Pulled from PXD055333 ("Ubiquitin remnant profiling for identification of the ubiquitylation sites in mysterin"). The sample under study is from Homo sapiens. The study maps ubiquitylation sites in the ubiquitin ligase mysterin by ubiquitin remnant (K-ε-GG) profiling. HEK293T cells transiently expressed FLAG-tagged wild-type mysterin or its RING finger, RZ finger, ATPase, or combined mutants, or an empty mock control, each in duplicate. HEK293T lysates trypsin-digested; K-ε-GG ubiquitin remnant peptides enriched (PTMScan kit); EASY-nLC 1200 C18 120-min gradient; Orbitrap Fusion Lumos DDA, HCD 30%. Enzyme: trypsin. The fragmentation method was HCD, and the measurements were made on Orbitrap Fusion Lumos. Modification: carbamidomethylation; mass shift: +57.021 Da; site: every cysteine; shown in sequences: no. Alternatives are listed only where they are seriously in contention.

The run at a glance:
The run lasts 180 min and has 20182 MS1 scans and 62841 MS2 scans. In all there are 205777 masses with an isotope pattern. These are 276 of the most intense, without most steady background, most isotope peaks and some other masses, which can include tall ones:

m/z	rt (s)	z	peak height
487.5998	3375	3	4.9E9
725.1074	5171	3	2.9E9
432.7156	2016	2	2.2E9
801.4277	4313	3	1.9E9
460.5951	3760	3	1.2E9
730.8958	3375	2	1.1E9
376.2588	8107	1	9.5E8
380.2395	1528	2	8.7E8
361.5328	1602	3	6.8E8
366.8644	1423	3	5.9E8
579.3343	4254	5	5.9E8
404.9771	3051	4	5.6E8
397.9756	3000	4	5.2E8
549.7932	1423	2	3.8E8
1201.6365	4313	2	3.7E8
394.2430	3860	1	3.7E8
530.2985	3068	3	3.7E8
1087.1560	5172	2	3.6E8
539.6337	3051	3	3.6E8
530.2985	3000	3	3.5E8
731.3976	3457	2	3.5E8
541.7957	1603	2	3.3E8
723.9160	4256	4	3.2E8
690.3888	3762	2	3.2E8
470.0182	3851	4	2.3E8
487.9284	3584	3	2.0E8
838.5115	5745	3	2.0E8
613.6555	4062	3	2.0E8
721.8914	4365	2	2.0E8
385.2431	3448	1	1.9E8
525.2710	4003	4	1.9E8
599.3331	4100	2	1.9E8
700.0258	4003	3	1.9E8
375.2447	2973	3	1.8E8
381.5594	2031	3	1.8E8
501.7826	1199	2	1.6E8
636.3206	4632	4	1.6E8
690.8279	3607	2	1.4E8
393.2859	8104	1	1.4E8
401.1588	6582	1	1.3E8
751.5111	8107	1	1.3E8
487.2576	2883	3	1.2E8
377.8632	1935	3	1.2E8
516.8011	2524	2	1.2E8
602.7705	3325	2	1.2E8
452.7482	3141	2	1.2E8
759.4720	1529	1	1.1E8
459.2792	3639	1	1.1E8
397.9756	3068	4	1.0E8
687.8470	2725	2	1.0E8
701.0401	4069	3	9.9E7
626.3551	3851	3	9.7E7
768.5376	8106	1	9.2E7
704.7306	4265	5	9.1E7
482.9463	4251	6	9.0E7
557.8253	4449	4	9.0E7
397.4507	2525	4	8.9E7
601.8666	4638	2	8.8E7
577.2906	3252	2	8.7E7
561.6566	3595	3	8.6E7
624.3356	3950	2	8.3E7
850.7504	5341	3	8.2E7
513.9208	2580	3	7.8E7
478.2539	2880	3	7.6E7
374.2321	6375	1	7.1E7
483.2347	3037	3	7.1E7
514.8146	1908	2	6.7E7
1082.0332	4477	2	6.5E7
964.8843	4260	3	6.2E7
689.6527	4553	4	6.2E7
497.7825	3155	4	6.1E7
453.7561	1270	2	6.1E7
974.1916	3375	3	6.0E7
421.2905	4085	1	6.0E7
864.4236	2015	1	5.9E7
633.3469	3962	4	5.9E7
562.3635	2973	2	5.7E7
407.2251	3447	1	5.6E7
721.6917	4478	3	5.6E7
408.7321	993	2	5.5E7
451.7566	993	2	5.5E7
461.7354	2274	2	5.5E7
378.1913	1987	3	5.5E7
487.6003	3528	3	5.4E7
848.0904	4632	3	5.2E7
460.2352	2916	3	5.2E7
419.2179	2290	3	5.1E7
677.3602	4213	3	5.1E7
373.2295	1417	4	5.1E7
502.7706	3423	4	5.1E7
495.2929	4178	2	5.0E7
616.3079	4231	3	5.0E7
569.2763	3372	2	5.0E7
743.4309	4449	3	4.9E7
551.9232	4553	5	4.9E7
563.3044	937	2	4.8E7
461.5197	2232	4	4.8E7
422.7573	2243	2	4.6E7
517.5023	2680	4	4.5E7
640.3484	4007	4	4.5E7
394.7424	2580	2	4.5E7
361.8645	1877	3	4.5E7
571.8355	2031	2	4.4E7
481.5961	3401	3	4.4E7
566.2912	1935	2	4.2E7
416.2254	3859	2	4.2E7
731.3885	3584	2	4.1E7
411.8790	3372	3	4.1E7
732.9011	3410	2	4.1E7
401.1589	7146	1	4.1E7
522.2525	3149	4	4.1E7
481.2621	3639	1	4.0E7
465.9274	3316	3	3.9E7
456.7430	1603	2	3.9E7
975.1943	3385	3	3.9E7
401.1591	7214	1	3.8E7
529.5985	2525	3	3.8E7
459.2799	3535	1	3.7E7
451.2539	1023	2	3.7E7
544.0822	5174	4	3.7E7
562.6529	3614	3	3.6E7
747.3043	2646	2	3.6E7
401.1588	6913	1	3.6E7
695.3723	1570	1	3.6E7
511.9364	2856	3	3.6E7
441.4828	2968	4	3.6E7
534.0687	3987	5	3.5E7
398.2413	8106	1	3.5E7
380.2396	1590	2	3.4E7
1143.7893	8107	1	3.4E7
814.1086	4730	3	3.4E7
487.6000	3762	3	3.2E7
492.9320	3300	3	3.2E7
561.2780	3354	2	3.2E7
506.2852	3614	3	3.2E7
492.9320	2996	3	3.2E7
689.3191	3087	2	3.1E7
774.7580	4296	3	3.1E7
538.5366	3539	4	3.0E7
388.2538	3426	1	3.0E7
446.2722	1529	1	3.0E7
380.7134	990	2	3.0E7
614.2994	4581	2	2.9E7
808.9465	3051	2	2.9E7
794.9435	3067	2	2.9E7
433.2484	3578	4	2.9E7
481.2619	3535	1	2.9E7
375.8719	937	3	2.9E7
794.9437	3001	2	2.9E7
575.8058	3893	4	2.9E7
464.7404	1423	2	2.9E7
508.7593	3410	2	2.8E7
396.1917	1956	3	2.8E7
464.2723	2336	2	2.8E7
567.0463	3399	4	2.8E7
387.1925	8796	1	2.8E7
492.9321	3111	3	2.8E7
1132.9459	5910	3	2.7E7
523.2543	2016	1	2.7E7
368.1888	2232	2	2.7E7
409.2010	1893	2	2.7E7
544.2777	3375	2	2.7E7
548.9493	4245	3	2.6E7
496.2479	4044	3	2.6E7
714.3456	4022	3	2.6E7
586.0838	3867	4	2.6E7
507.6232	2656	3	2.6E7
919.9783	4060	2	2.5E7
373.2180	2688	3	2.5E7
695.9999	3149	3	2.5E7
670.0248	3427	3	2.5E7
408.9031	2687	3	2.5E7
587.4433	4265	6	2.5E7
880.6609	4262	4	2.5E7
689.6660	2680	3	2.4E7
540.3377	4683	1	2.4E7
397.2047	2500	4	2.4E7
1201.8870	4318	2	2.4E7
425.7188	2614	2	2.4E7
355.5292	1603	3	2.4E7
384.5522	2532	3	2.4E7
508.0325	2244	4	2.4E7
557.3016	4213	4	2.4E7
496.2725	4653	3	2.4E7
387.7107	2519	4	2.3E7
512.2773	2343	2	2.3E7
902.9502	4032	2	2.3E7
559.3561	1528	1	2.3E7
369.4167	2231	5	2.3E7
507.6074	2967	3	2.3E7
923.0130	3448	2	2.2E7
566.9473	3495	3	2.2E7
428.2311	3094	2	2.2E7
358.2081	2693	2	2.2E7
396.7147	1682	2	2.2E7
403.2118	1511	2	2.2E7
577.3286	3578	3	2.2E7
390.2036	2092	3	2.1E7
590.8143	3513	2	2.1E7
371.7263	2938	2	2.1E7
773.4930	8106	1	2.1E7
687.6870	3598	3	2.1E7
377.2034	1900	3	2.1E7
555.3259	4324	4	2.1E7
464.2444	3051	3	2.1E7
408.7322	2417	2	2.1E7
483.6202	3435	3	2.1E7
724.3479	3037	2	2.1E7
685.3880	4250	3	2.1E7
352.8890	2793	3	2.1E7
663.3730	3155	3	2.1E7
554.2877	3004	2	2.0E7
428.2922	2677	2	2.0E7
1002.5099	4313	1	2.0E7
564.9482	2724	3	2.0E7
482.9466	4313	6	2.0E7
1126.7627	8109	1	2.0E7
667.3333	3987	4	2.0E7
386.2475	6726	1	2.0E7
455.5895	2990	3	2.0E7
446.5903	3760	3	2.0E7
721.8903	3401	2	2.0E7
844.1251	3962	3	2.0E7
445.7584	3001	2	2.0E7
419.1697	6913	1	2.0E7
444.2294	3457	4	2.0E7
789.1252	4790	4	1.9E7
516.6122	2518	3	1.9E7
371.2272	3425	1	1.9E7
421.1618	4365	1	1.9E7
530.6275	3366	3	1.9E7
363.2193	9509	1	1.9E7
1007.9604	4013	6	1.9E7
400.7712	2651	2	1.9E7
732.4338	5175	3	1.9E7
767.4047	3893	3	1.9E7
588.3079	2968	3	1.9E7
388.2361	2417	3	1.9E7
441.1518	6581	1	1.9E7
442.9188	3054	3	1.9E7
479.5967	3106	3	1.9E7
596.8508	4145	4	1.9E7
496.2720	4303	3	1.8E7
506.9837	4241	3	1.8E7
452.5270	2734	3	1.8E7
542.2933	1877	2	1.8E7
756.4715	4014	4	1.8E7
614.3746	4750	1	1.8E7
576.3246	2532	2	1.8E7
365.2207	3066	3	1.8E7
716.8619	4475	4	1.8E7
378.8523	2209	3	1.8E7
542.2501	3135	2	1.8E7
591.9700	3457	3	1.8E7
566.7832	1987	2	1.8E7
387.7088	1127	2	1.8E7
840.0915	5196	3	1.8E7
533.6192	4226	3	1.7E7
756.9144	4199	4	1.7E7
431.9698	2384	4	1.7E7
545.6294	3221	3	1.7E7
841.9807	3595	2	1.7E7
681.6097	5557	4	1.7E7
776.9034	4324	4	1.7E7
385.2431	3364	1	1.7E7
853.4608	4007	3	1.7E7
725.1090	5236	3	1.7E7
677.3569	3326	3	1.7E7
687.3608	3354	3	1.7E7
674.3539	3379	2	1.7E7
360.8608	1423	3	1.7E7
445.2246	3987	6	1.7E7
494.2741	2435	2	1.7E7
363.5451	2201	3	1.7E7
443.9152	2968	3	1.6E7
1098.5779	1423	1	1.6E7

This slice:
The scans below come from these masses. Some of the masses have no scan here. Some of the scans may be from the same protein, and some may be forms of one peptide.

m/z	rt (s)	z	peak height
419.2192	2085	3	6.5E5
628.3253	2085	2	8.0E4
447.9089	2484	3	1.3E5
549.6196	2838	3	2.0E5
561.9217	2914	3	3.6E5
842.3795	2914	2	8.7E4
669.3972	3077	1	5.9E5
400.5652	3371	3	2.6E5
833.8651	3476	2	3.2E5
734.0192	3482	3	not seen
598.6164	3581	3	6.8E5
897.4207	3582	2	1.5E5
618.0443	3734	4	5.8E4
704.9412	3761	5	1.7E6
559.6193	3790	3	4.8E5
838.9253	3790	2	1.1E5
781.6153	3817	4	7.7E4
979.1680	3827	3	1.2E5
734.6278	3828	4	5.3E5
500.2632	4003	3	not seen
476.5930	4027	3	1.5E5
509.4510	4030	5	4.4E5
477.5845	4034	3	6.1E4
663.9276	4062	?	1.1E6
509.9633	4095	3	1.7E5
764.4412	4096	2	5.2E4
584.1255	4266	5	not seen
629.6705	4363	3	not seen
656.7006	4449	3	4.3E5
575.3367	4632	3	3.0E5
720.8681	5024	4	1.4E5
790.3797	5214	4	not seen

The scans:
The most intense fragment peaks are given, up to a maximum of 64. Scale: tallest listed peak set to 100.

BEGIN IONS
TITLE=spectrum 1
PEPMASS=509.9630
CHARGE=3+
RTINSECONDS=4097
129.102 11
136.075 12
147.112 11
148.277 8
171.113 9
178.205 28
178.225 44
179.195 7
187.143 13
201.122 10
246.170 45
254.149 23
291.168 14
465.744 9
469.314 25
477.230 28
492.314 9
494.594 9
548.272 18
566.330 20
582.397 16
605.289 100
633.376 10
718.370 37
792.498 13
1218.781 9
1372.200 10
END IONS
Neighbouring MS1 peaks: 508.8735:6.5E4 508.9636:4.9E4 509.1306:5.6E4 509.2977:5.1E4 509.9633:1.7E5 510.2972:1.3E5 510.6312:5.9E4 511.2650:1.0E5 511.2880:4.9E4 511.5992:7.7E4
Peak identities:
147.112 → y1
291.168 → y3
477.230 → y5
548.272 → y6
605.289 → y7
718.370 → y8
129.102 → y1-H2O
566.330 → b4-H2O
792.498 → b6-H2O
201.122 → a2
171.113 → int(LG)
469.314 → int(K(gg)LL)
582.397 → int(K(gg)LLL)
ID: EVK(gg)LLLLGAGESGK [fairly confident]

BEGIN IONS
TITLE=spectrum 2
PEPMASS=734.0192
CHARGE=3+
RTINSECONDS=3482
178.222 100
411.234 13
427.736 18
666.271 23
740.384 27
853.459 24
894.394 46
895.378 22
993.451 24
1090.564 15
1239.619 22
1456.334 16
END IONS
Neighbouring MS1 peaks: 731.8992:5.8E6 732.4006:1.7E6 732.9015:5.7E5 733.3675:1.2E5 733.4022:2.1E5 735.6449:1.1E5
Peak identities:
666.271 → y6
894.394 → y8
993.451 → y9
ID: LEHVVEEEK(gg)VDISEDGMK [tentative]

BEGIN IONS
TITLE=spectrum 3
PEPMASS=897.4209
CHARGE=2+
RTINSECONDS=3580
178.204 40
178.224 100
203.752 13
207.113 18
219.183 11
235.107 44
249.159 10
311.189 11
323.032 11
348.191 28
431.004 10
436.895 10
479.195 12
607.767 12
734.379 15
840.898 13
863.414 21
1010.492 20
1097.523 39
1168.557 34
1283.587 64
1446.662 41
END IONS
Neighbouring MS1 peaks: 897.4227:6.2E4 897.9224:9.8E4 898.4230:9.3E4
Peak identities:
734.379 → y5
863.414 → y6
1010.492 → y7
1097.523 → y8
1168.557 → y9
1283.587 → y10
1446.662 → y11
235.107 → b2
348.191 → b3
207.113 → a2
ID: YALYDASFETK(gg)ESR [confident]

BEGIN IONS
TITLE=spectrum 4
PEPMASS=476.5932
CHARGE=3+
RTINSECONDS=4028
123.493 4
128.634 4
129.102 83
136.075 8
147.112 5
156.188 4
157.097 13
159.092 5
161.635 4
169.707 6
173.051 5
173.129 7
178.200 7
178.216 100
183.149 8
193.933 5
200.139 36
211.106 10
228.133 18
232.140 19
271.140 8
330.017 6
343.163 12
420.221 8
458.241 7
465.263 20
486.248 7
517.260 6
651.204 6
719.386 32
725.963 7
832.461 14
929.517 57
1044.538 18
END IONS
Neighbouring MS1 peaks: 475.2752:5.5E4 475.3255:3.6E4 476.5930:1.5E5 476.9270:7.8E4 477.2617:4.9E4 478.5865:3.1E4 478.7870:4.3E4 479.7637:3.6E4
Peak identities:
147.112 → y1
420.221 → y3
719.386 → y5
832.461 → y6
929.517 → y7
465.263 → y7++
1044.538 → y8
157.097 → b2
271.140 → b3
129.102 → a2
200.139 → int(NL-CO)
228.133 → int(NL)
343.163 → int(NLD)
486.248 → int(GK(gg)W)
159.092 → imm. W
ID: GVNLDPLGK(gg)WSK [confident]

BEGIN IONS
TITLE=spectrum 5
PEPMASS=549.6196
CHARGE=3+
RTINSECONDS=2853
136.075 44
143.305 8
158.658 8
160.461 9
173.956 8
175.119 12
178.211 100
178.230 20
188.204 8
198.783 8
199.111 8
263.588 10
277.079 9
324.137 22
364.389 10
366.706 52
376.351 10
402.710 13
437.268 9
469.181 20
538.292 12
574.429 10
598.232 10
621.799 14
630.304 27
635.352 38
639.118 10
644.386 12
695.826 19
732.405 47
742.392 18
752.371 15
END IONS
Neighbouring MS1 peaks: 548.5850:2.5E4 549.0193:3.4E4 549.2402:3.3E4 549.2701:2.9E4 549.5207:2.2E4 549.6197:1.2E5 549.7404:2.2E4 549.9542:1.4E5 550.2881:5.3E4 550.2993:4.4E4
Peak identities:
175.119 → y1
635.352 → y5
732.405 → y6
366.706 → y6++
742.392 → y11++
136.075 → imm. Y
ID: YPFHK(gg)QPPTYVR [fairly confident]

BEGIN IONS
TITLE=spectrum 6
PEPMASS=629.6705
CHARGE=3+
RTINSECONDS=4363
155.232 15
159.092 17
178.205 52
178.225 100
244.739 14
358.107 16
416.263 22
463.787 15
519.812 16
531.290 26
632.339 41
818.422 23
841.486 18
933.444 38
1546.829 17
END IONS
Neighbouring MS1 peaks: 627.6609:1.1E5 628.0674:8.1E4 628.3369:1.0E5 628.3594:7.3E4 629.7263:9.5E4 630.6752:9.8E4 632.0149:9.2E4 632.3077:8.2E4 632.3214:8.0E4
Peak identities:
416.263 → y4
531.290 → y5
632.339 → y6
818.422 → y7
933.444 → y8
841.486 → b6
159.092 → imm. W
ID: K(gg)LEKDLIDWTDGIAR [tentative]; KLEK(gg)DLIDWTDGIAR [doubtful]
The peaks do not settle the modification site.

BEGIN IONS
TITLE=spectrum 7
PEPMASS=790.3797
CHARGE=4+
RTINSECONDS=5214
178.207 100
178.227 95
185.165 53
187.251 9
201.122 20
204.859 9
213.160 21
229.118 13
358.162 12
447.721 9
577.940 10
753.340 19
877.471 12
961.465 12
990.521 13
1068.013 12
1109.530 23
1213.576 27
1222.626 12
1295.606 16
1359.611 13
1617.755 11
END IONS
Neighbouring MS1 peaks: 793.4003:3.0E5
Peak identities:
753.340 → y6
1109.530 → y8
1222.626 → y9
1213.576 → y19++
1359.611 → y21++
213.160 → b2
185.165 → a2
358.162 → int(VEE)
ID: LVVEEYYEVLDHCSSILNK(gg)YDDNVK [fairly confident]

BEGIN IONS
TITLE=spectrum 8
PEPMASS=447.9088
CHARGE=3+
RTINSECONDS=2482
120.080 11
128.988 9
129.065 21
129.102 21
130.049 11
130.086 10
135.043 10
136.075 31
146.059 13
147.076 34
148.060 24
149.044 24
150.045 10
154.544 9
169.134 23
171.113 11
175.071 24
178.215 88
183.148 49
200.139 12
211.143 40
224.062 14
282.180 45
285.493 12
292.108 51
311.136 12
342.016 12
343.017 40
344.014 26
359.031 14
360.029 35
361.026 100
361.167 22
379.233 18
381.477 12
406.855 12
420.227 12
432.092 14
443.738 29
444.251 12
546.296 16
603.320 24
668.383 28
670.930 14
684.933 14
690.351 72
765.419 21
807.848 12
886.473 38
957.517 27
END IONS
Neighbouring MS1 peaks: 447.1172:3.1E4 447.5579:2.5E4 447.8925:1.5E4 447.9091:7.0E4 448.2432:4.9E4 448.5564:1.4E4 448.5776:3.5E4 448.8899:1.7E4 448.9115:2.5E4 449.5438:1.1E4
Peak identities:
546.296 → y3
603.320 → y4
690.351 → y5
886.473 → y7
443.738 → y7++
957.517 → y8
175.071 → b2
147.076 → a2
282.180 → int(PLA)
379.233 → int(PLAP)
ID: SSPLAPVSGEK(gg)R [confident]

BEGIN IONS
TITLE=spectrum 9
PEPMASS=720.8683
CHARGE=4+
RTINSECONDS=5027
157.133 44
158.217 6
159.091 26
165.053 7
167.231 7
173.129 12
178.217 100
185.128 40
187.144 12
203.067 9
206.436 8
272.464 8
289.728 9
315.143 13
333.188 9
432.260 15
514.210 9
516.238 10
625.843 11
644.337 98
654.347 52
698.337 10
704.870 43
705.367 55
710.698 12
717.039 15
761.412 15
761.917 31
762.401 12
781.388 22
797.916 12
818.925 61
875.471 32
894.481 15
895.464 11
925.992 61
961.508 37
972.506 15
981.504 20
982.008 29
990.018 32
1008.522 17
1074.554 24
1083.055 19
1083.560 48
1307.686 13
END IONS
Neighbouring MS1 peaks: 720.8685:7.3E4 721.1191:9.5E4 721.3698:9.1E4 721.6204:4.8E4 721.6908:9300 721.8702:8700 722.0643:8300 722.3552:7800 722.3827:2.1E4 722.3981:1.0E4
Peak identities:
333.188 → y3
432.260 → y4
644.337 → y6
781.388 → y7
894.481 → y8
1008.522 → y9
625.843 → y10++
1307.686 → y11
654.347 → y11++
704.870 → y12++
761.412 → y13++
818.925 → y14++
875.471 → y15++
925.992 → y16++
990.018 → y17++
1083.055 → y18++
185.128 → b2
516.238 → b5
981.504 → y17-NH3++
1074.554 → y18-NH3++
698.337 → b7-H2O
157.133 → a2
203.067 → int(SD)
315.143 → int(WQ)
159.091 → imm. W
705.367 → y12++ iso1
982.008 → y17-NH3++ iso1
1083.560 → y18++ iso1
ID: LASDESLWQTLDLTGK(gg)NLHPDVTGR [confident]

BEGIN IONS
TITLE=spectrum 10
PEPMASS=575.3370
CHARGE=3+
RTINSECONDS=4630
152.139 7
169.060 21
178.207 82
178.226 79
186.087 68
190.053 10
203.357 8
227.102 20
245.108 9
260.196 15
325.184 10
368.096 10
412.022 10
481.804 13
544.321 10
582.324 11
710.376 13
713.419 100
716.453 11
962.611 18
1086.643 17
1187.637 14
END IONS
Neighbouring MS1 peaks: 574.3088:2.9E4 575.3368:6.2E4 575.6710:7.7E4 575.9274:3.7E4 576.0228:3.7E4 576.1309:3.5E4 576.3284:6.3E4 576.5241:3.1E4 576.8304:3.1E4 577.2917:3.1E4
Peak identities:
260.196 → y2
716.453 → y6
1086.643 → y8
713.419 → y11++
186.087 → b2
169.060 → b2-NH3
227.102 → int(PE)
582.324 → int(PEIK(gg))
ID: GQIPEIK(gg)QTLEILK [fairly confident]

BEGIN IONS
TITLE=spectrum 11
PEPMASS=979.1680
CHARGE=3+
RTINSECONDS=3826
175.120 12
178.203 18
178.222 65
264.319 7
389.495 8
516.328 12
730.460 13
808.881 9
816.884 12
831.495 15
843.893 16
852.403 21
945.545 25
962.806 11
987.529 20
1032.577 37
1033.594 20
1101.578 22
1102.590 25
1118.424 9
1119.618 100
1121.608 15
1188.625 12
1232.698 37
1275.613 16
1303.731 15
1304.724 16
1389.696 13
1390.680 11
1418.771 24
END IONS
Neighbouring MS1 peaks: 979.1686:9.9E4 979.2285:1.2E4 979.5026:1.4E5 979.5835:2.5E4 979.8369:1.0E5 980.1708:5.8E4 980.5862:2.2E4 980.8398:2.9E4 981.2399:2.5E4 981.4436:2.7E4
Peak identities:
175.120 → y1
730.460 → y5
831.495 → y6
945.545 → y7
1032.577 → y8
1119.618 → y9
1232.698 → y10
1303.731 → y11
1418.771 → y12
516.328 → b4
987.529 → b9
1101.578 → b10
1275.613 → b12
1389.696 → b13
816.884 → b15++
852.403 → b16++
1102.590 → y9-NH3
843.893 → b16-NH3++
1304.724 → y11 iso1
ID: VLFRPSDTANSSNQDALSSNTSLK(gg)LR [confident]

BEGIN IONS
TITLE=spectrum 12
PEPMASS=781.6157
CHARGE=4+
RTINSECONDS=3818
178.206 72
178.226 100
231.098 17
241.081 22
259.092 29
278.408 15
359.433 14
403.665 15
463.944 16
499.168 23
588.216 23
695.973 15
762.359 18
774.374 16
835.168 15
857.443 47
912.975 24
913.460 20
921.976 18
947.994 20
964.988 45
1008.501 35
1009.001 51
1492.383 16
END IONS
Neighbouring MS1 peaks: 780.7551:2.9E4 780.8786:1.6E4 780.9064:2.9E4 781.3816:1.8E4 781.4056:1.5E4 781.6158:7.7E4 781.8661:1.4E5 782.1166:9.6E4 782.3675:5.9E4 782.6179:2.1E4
Peak identities:
857.443 → y14++
964.988 → y16++
1008.501 → y17++
259.092 → b2
588.216 → b5
241.081 → b2-H2O
499.168 → b4-H2O
231.098 → a2
1009.001 → y17++ iso1
ID: EEEEAFASSQSSQGAQSLTFSKFEEK(gg)K [doubtful]; EEEEAFASSQSSQGAQSLTFSK(gg)FEEKK [doubtful]
The peaks do not settle the modification site.

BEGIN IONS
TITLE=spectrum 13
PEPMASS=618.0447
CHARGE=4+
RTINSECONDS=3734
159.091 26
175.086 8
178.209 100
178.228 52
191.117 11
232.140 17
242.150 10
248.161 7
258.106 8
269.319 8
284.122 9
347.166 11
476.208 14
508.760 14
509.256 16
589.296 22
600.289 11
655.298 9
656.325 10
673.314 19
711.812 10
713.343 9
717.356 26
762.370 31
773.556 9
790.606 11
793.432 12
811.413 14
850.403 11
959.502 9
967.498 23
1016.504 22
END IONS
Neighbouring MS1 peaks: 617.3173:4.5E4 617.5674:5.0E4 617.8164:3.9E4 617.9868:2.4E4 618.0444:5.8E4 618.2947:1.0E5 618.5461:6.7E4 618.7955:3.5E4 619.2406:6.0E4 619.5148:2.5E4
Peak identities:
811.413 → y5
967.498 → y7
656.325 → y10++
762.370 → y12++
673.314 → b6
655.298 → b6-H2O
284.122 → int(PDA)
159.091 → imm. W
ID: KQEAESWSPDACLGVK(gg)QMYK [leaning]; KQEAESWSPDACLGVKQMYK(gg) [doubtful]
The peaks do not settle the modification site.

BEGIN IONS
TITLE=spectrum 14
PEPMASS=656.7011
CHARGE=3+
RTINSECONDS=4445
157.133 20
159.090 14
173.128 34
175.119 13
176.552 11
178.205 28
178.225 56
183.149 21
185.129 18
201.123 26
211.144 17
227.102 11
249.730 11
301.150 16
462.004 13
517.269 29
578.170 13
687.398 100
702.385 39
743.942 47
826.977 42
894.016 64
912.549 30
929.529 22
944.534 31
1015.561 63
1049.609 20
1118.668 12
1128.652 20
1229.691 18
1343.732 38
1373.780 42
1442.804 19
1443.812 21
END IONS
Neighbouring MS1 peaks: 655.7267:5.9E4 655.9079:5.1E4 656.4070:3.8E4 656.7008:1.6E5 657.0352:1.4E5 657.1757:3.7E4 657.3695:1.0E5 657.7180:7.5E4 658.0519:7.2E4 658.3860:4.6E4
Peak identities:
175.119 → y1
702.385 → y6
944.534 → y7
1015.561 → y8
1128.652 → y9
1229.691 → y10
1343.732 → y11
1442.804 → y12
826.977 → y14++
201.123 → b2
173.128 → a2
1443.812 → y12 iso1
ID: LSDPIVNTLAK(gg)NSNLVR [confident]

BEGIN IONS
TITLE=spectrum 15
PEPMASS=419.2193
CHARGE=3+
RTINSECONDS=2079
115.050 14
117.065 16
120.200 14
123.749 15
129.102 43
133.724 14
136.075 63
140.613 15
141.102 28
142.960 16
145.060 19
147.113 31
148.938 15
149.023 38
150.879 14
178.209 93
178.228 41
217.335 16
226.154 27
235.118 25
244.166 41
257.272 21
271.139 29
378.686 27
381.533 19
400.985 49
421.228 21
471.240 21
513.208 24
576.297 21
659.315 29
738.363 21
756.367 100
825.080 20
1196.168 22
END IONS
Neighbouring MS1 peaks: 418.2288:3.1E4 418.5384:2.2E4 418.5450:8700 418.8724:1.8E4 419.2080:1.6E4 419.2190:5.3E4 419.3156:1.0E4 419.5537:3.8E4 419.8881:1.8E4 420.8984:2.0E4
Peak identities:
147.113 → y1
244.166 → y2
659.315 → y5
756.367 → y6
378.686 → y6++
145.060 → b2
129.102 → y1-H2O
226.154 → y2-H2O
738.363 → y6-H2O
117.065 → a2
513.208 → int(PHDY)
136.075 → imm. Y
ID: GSLK(gg)PHDYPK [confident]

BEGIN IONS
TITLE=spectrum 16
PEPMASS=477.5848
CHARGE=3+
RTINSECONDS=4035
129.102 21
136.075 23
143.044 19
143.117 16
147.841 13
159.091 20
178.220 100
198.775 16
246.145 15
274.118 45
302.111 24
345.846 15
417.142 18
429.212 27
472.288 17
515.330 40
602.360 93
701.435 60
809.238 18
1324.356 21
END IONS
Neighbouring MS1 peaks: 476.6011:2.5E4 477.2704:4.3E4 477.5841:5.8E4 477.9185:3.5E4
Peak identities:
515.330 → y5
602.360 → y6
701.435 → y7
472.288 → y8++
302.111 → b2
417.142 → b3
274.118 → a2
429.212 → int(DAK(gg))
159.091 → imm. W
ID: DWDAK(gg)VSGGILR [confident]

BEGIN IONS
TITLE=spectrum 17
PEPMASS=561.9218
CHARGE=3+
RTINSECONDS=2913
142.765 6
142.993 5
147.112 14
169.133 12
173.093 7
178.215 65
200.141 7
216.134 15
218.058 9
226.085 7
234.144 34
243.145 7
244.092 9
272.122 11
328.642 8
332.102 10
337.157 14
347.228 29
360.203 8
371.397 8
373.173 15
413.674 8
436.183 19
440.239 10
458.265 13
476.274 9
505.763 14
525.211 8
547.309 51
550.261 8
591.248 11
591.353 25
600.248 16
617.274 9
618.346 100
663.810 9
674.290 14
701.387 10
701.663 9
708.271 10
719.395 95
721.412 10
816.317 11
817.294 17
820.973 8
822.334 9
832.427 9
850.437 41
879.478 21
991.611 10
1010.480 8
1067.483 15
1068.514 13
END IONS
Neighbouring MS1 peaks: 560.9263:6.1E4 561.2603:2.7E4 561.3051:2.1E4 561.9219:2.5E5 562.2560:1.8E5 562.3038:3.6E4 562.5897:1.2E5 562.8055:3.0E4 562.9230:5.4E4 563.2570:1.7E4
Peak identities:
147.112 → y1
234.144 → y2
347.228 → y3
476.274 → y4
547.309 → y5
618.346 → y6
719.395 → y7
360.203 → y7++
850.437 → y8
1010.480 → y9
1067.483 → y10
244.092 → b2
617.274 → b4
674.290 → b5
216.134 → y2-H2O
458.265 → y4-H2O
701.387 → y7-H2O
832.427 → y8-H2O
226.085 → b2-H2O
600.248 → b4-NH3
328.642 → b5-H2O++
816.317 → b6-H2O
817.294 → b6-NH3
173.093 → int(TA)
218.058 → int(GC)
272.122 → int(AAE)
373.173 → int(TAAE)
ID: QDMK(gg)GCMTAAEISK [confident]

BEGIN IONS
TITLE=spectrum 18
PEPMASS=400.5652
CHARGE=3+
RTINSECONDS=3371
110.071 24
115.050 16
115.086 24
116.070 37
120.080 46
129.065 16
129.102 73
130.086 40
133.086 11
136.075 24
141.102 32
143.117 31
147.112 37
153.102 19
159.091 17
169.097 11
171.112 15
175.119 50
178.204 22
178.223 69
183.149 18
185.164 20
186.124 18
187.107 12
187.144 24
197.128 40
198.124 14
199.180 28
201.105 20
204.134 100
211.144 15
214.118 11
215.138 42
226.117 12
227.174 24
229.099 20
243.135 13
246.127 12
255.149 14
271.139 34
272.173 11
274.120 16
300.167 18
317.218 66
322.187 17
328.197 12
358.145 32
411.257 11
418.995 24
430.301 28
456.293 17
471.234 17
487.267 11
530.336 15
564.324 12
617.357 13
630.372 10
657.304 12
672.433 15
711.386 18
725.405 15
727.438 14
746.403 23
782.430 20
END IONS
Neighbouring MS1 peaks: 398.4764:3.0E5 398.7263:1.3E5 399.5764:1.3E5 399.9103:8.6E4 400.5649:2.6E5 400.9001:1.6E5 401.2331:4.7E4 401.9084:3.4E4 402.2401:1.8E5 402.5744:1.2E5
Peak identities:
147.112 → y1
204.134 → y2
317.218 → y3
430.301 → y4
672.433 → y6
300.167 → b2
657.304 → b5
129.102 → y1-H2O
130.086 → y1-NH3
186.124 → y2-H2O
187.107 → y2-NH3
272.173 → a2
358.145 → int(PME)
ID: GK(gg)PMELIIGK [confident]

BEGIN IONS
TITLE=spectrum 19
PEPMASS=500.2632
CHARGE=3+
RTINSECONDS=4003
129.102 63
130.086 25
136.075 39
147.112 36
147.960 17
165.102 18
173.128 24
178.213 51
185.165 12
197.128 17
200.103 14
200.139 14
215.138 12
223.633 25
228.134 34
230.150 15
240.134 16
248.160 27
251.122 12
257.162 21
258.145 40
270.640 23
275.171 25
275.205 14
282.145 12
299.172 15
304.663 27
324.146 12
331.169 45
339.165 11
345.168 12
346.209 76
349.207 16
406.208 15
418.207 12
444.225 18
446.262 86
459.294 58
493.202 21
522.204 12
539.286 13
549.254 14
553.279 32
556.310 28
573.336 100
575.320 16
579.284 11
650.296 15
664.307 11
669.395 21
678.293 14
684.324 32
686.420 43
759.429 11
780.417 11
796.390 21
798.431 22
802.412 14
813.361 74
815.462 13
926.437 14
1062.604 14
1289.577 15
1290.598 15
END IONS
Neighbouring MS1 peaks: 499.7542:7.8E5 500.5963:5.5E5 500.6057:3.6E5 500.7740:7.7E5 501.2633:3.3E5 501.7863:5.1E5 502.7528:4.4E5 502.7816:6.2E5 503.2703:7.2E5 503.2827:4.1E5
Peak identities:
147.112 → y1
275.171 → y2
346.209 → y3
459.294 → y4
230.150 → y4++
573.336 → y5
686.420 → y6
815.462 → y7
406.208 → b2
553.279 → b3
684.324 → b4
813.361 → b5
926.437 → b6
129.102 → y1-H2O
130.086 → y1-NH3
257.162 → y2-H2O
258.145 → y2-NH3
556.310 → y5-NH3
669.395 → y6-NH3
798.431 → y7-NH3
200.103 → int(AQ)
200.139 → int(LN-CO)
228.134 → int(LN)
299.172 → int(NLA)
650.296 → int(K(gg)FME)
136.075 → imm. Y
ID: YK(gg)FMELNLAQK [confident]

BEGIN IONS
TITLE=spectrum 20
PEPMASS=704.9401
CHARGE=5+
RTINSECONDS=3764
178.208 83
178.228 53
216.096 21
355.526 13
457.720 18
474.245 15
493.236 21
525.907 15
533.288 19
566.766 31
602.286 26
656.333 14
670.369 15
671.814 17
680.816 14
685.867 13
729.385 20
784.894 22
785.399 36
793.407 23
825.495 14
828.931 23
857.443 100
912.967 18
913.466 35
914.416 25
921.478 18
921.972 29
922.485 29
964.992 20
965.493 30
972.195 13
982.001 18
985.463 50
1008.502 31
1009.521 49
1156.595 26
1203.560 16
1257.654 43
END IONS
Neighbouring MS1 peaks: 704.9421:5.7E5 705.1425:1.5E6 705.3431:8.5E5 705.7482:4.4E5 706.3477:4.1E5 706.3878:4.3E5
Peak identities:
533.288 → y4
922.485 → y6
1009.521 → y7
1156.595 → y8
1257.654 → y9
685.867 → y10++
729.385 → y11++
793.407 → y12++
828.931 → y13++
857.443 → y14++
921.478 → y15++
964.992 → y16++
1008.502 → y17++
656.333 → b5
914.416 → b7
457.720 → b7++
985.463 → b8
493.236 → b8++
566.766 → b9++
1203.560 → b10
602.286 → b10++
784.894 → y12-NH3++
912.967 → y15-NH3++
680.816 → b12-NH3++
216.096 → int(SQ)
785.399 → y12-NH3++ iso1
913.466 → y15-NH3++ iso1
921.972 → y15++ iso1
965.493 → y16++ iso1
ID: LQREEEEAFASSQSSQGAQSLTFSK(gg)FEEKK [leaning]; LQREEEEAFASSQSSQGAQSLTFSKFEEK(gg)K [doubtful]
The peaks do not settle the modification site.

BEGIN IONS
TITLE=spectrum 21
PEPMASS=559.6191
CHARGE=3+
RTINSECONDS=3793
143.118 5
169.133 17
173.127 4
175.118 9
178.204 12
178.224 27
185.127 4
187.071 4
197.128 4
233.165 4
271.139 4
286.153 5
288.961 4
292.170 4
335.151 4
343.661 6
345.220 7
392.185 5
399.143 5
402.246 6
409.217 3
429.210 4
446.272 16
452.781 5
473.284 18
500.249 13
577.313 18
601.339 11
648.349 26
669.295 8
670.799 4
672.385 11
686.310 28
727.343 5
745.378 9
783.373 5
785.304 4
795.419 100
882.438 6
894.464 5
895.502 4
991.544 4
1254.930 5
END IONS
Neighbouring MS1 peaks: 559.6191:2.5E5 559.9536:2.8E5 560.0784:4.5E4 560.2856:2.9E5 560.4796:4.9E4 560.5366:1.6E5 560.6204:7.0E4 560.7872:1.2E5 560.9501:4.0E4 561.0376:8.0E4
Peak identities:
175.118 → y1
345.220 → y3
446.272 → y4
577.313 → y5
648.349 → y6
795.419 → y7
991.544 → y9
187.071 → b2
429.210 → b3
686.310 → b5
343.661 → b5++
783.373 → b6
392.185 → b6++
882.438 → b7
669.295 → b5-NH3
335.151 → b5-NH3++
169.133 → int(PV-CO)
197.128 → int(PV)
500.249 → int(K(gg)EQ)
ID: GEK(gg)EQPVFAMTGLR [confident]

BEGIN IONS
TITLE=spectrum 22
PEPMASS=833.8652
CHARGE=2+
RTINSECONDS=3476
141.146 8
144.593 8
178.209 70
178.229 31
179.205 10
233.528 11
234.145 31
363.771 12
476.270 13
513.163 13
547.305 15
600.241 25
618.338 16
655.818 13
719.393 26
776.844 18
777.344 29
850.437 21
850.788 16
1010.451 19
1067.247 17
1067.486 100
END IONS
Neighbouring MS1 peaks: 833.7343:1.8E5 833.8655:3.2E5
Against scan 17, this peptide measures about 17.03 Da lighter. Recurring here: that scan's y2, y4, y5, y6, y7, y8 and y10. Shifted by that mass: that scan's b4 to 600.241.
Peak identities:
234.145 → y2
476.270 → y4
547.305 → y5
618.338 → y6
719.393 → y7
850.437 → y8
1010.451 → y9
1067.486 → y10
600.241 → b4
ID: (pyro)-QDMK(gg)GCMTAAEISK [confident]

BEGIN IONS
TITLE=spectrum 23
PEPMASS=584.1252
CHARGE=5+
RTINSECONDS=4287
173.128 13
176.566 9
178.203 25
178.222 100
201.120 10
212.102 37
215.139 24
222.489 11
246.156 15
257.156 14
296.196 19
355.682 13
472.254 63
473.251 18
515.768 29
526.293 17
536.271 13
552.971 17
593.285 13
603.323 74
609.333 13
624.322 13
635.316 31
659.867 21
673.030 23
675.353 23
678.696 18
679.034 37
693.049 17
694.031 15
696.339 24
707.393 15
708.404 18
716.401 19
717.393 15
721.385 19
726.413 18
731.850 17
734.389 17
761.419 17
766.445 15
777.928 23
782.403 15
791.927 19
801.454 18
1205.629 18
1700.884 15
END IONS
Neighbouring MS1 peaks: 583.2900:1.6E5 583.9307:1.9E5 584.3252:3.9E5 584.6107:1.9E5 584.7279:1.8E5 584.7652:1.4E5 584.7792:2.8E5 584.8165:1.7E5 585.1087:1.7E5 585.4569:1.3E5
Peak identities: none made
ID: unidentified

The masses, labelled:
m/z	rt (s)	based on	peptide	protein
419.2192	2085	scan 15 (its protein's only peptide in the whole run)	GSLK(gg)PHDYPK	PHYH (rests on one peptide)
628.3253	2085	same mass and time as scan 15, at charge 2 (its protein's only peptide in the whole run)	GSLK(gg)PHDYPK	PHYH (rests on one peptide)
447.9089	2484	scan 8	SSPLAPVSGEK(gg)R	LMF2
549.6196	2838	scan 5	YPFHK(gg)QPPTYVR	LMF2
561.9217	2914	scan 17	QDMK(gg)GCMTAAEISK	ARL5B
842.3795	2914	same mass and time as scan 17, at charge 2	QDMK(gg)GCMTAAEISK	ARL5B
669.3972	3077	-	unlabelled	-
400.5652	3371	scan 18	GK(gg)PMELIIGK	AIP
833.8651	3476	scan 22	(pyro)-QDMK(gg)GCMTAAEISK	ARL5B
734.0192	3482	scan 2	LEHVVEEEK(gg)VDISEDGMK (uncertain)	RFC5, if the peptide is right
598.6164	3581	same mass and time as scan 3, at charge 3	YALYDASFETK(gg)ESR	DSTN
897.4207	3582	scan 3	YALYDASFETK(gg)ESR	DSTN
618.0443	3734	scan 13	KQEAESWSPDACLGVK(gg)QMYK (site uncertain)	RABGEF1
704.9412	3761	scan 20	LQREEEEAFASSQSSQGAQSLTFSK(gg)FEEKK (site uncertain)	RABGEF1
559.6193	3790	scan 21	GEK(gg)EQPVFAMTGLR	AGK
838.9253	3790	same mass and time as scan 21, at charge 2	GEK(gg)EQPVFAMTGLR	AGK
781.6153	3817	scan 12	EEEEAFASSQSSQGAQSLTFSKFEEK(gg)K (only a guess)	RABGEF1, if the peptide is right
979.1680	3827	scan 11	VLFRPSDTANSSNQDALSSNTSLK(gg)LR	MMGT1
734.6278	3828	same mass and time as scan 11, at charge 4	VLFRPSDTANSSNQDALSSNTSLK(gg)LR	MMGT1
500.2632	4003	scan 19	YK(gg)FMELNLAQK	VBP1
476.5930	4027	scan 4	GVNLDPLGK(gg)WSK	NOP2
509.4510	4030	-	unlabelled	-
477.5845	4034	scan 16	DWDAK(gg)VSGGILR	EGLN1
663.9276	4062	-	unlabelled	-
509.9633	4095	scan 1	EVK(gg)LLLLGAGESGK	GNAI3 (or a close relative)
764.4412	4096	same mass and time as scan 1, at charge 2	EVK(gg)LLLLGAGESGK	GNAI3 (or a close relative)
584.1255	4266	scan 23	unlabelled	-
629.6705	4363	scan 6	K(gg)LEKDLIDWTDGIAR (site uncertain)	RABGEF1
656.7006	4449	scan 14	LSDPIVNTLAK(gg)NSNLVR	SKP2
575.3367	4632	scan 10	GQIPEIK(gg)QTLEILK	VBP1
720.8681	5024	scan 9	LASDESLWQTLDLTGK(gg)NLHPDVTGR	SKP2
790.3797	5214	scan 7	LVVEEYYEVLDHCSSILNK(gg)YDDNVK	AIP

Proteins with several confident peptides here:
- Scans 5 and 8: 2 peptides of Lipase maturation factor 2 (LMF2, Q9BU23). These scans cover residues 547-558 and 663-674 of its 707 residues.
- Scans 6, 13 and 20: 3 peptides of Rab5 GDP/GTP exchange factor (RABGEF1, Q9UJ41). These scans cover residues 61-90, 393-412 and 433-447 of its 491 residues. Scan 12 may belong here too.
- Scans 7 and 18: 2 peptides of AH receptor-interacting protein (AIP, O00170). These scans cover residues 57-66 and 242-266 of its 330 residues.
- Scans 9 and 14: 2 peptides of S-phase kinase-associated protein 2 (SKP2, Q13309). These scans cover residues 130-154 and 218-234 of its 424 residues.
- Scans 10 and 19: 2 peptides of Prefoldin subunit 3 (VBP1, P61758). These scans cover residues 60-70 and 76-89 of its 197 residues.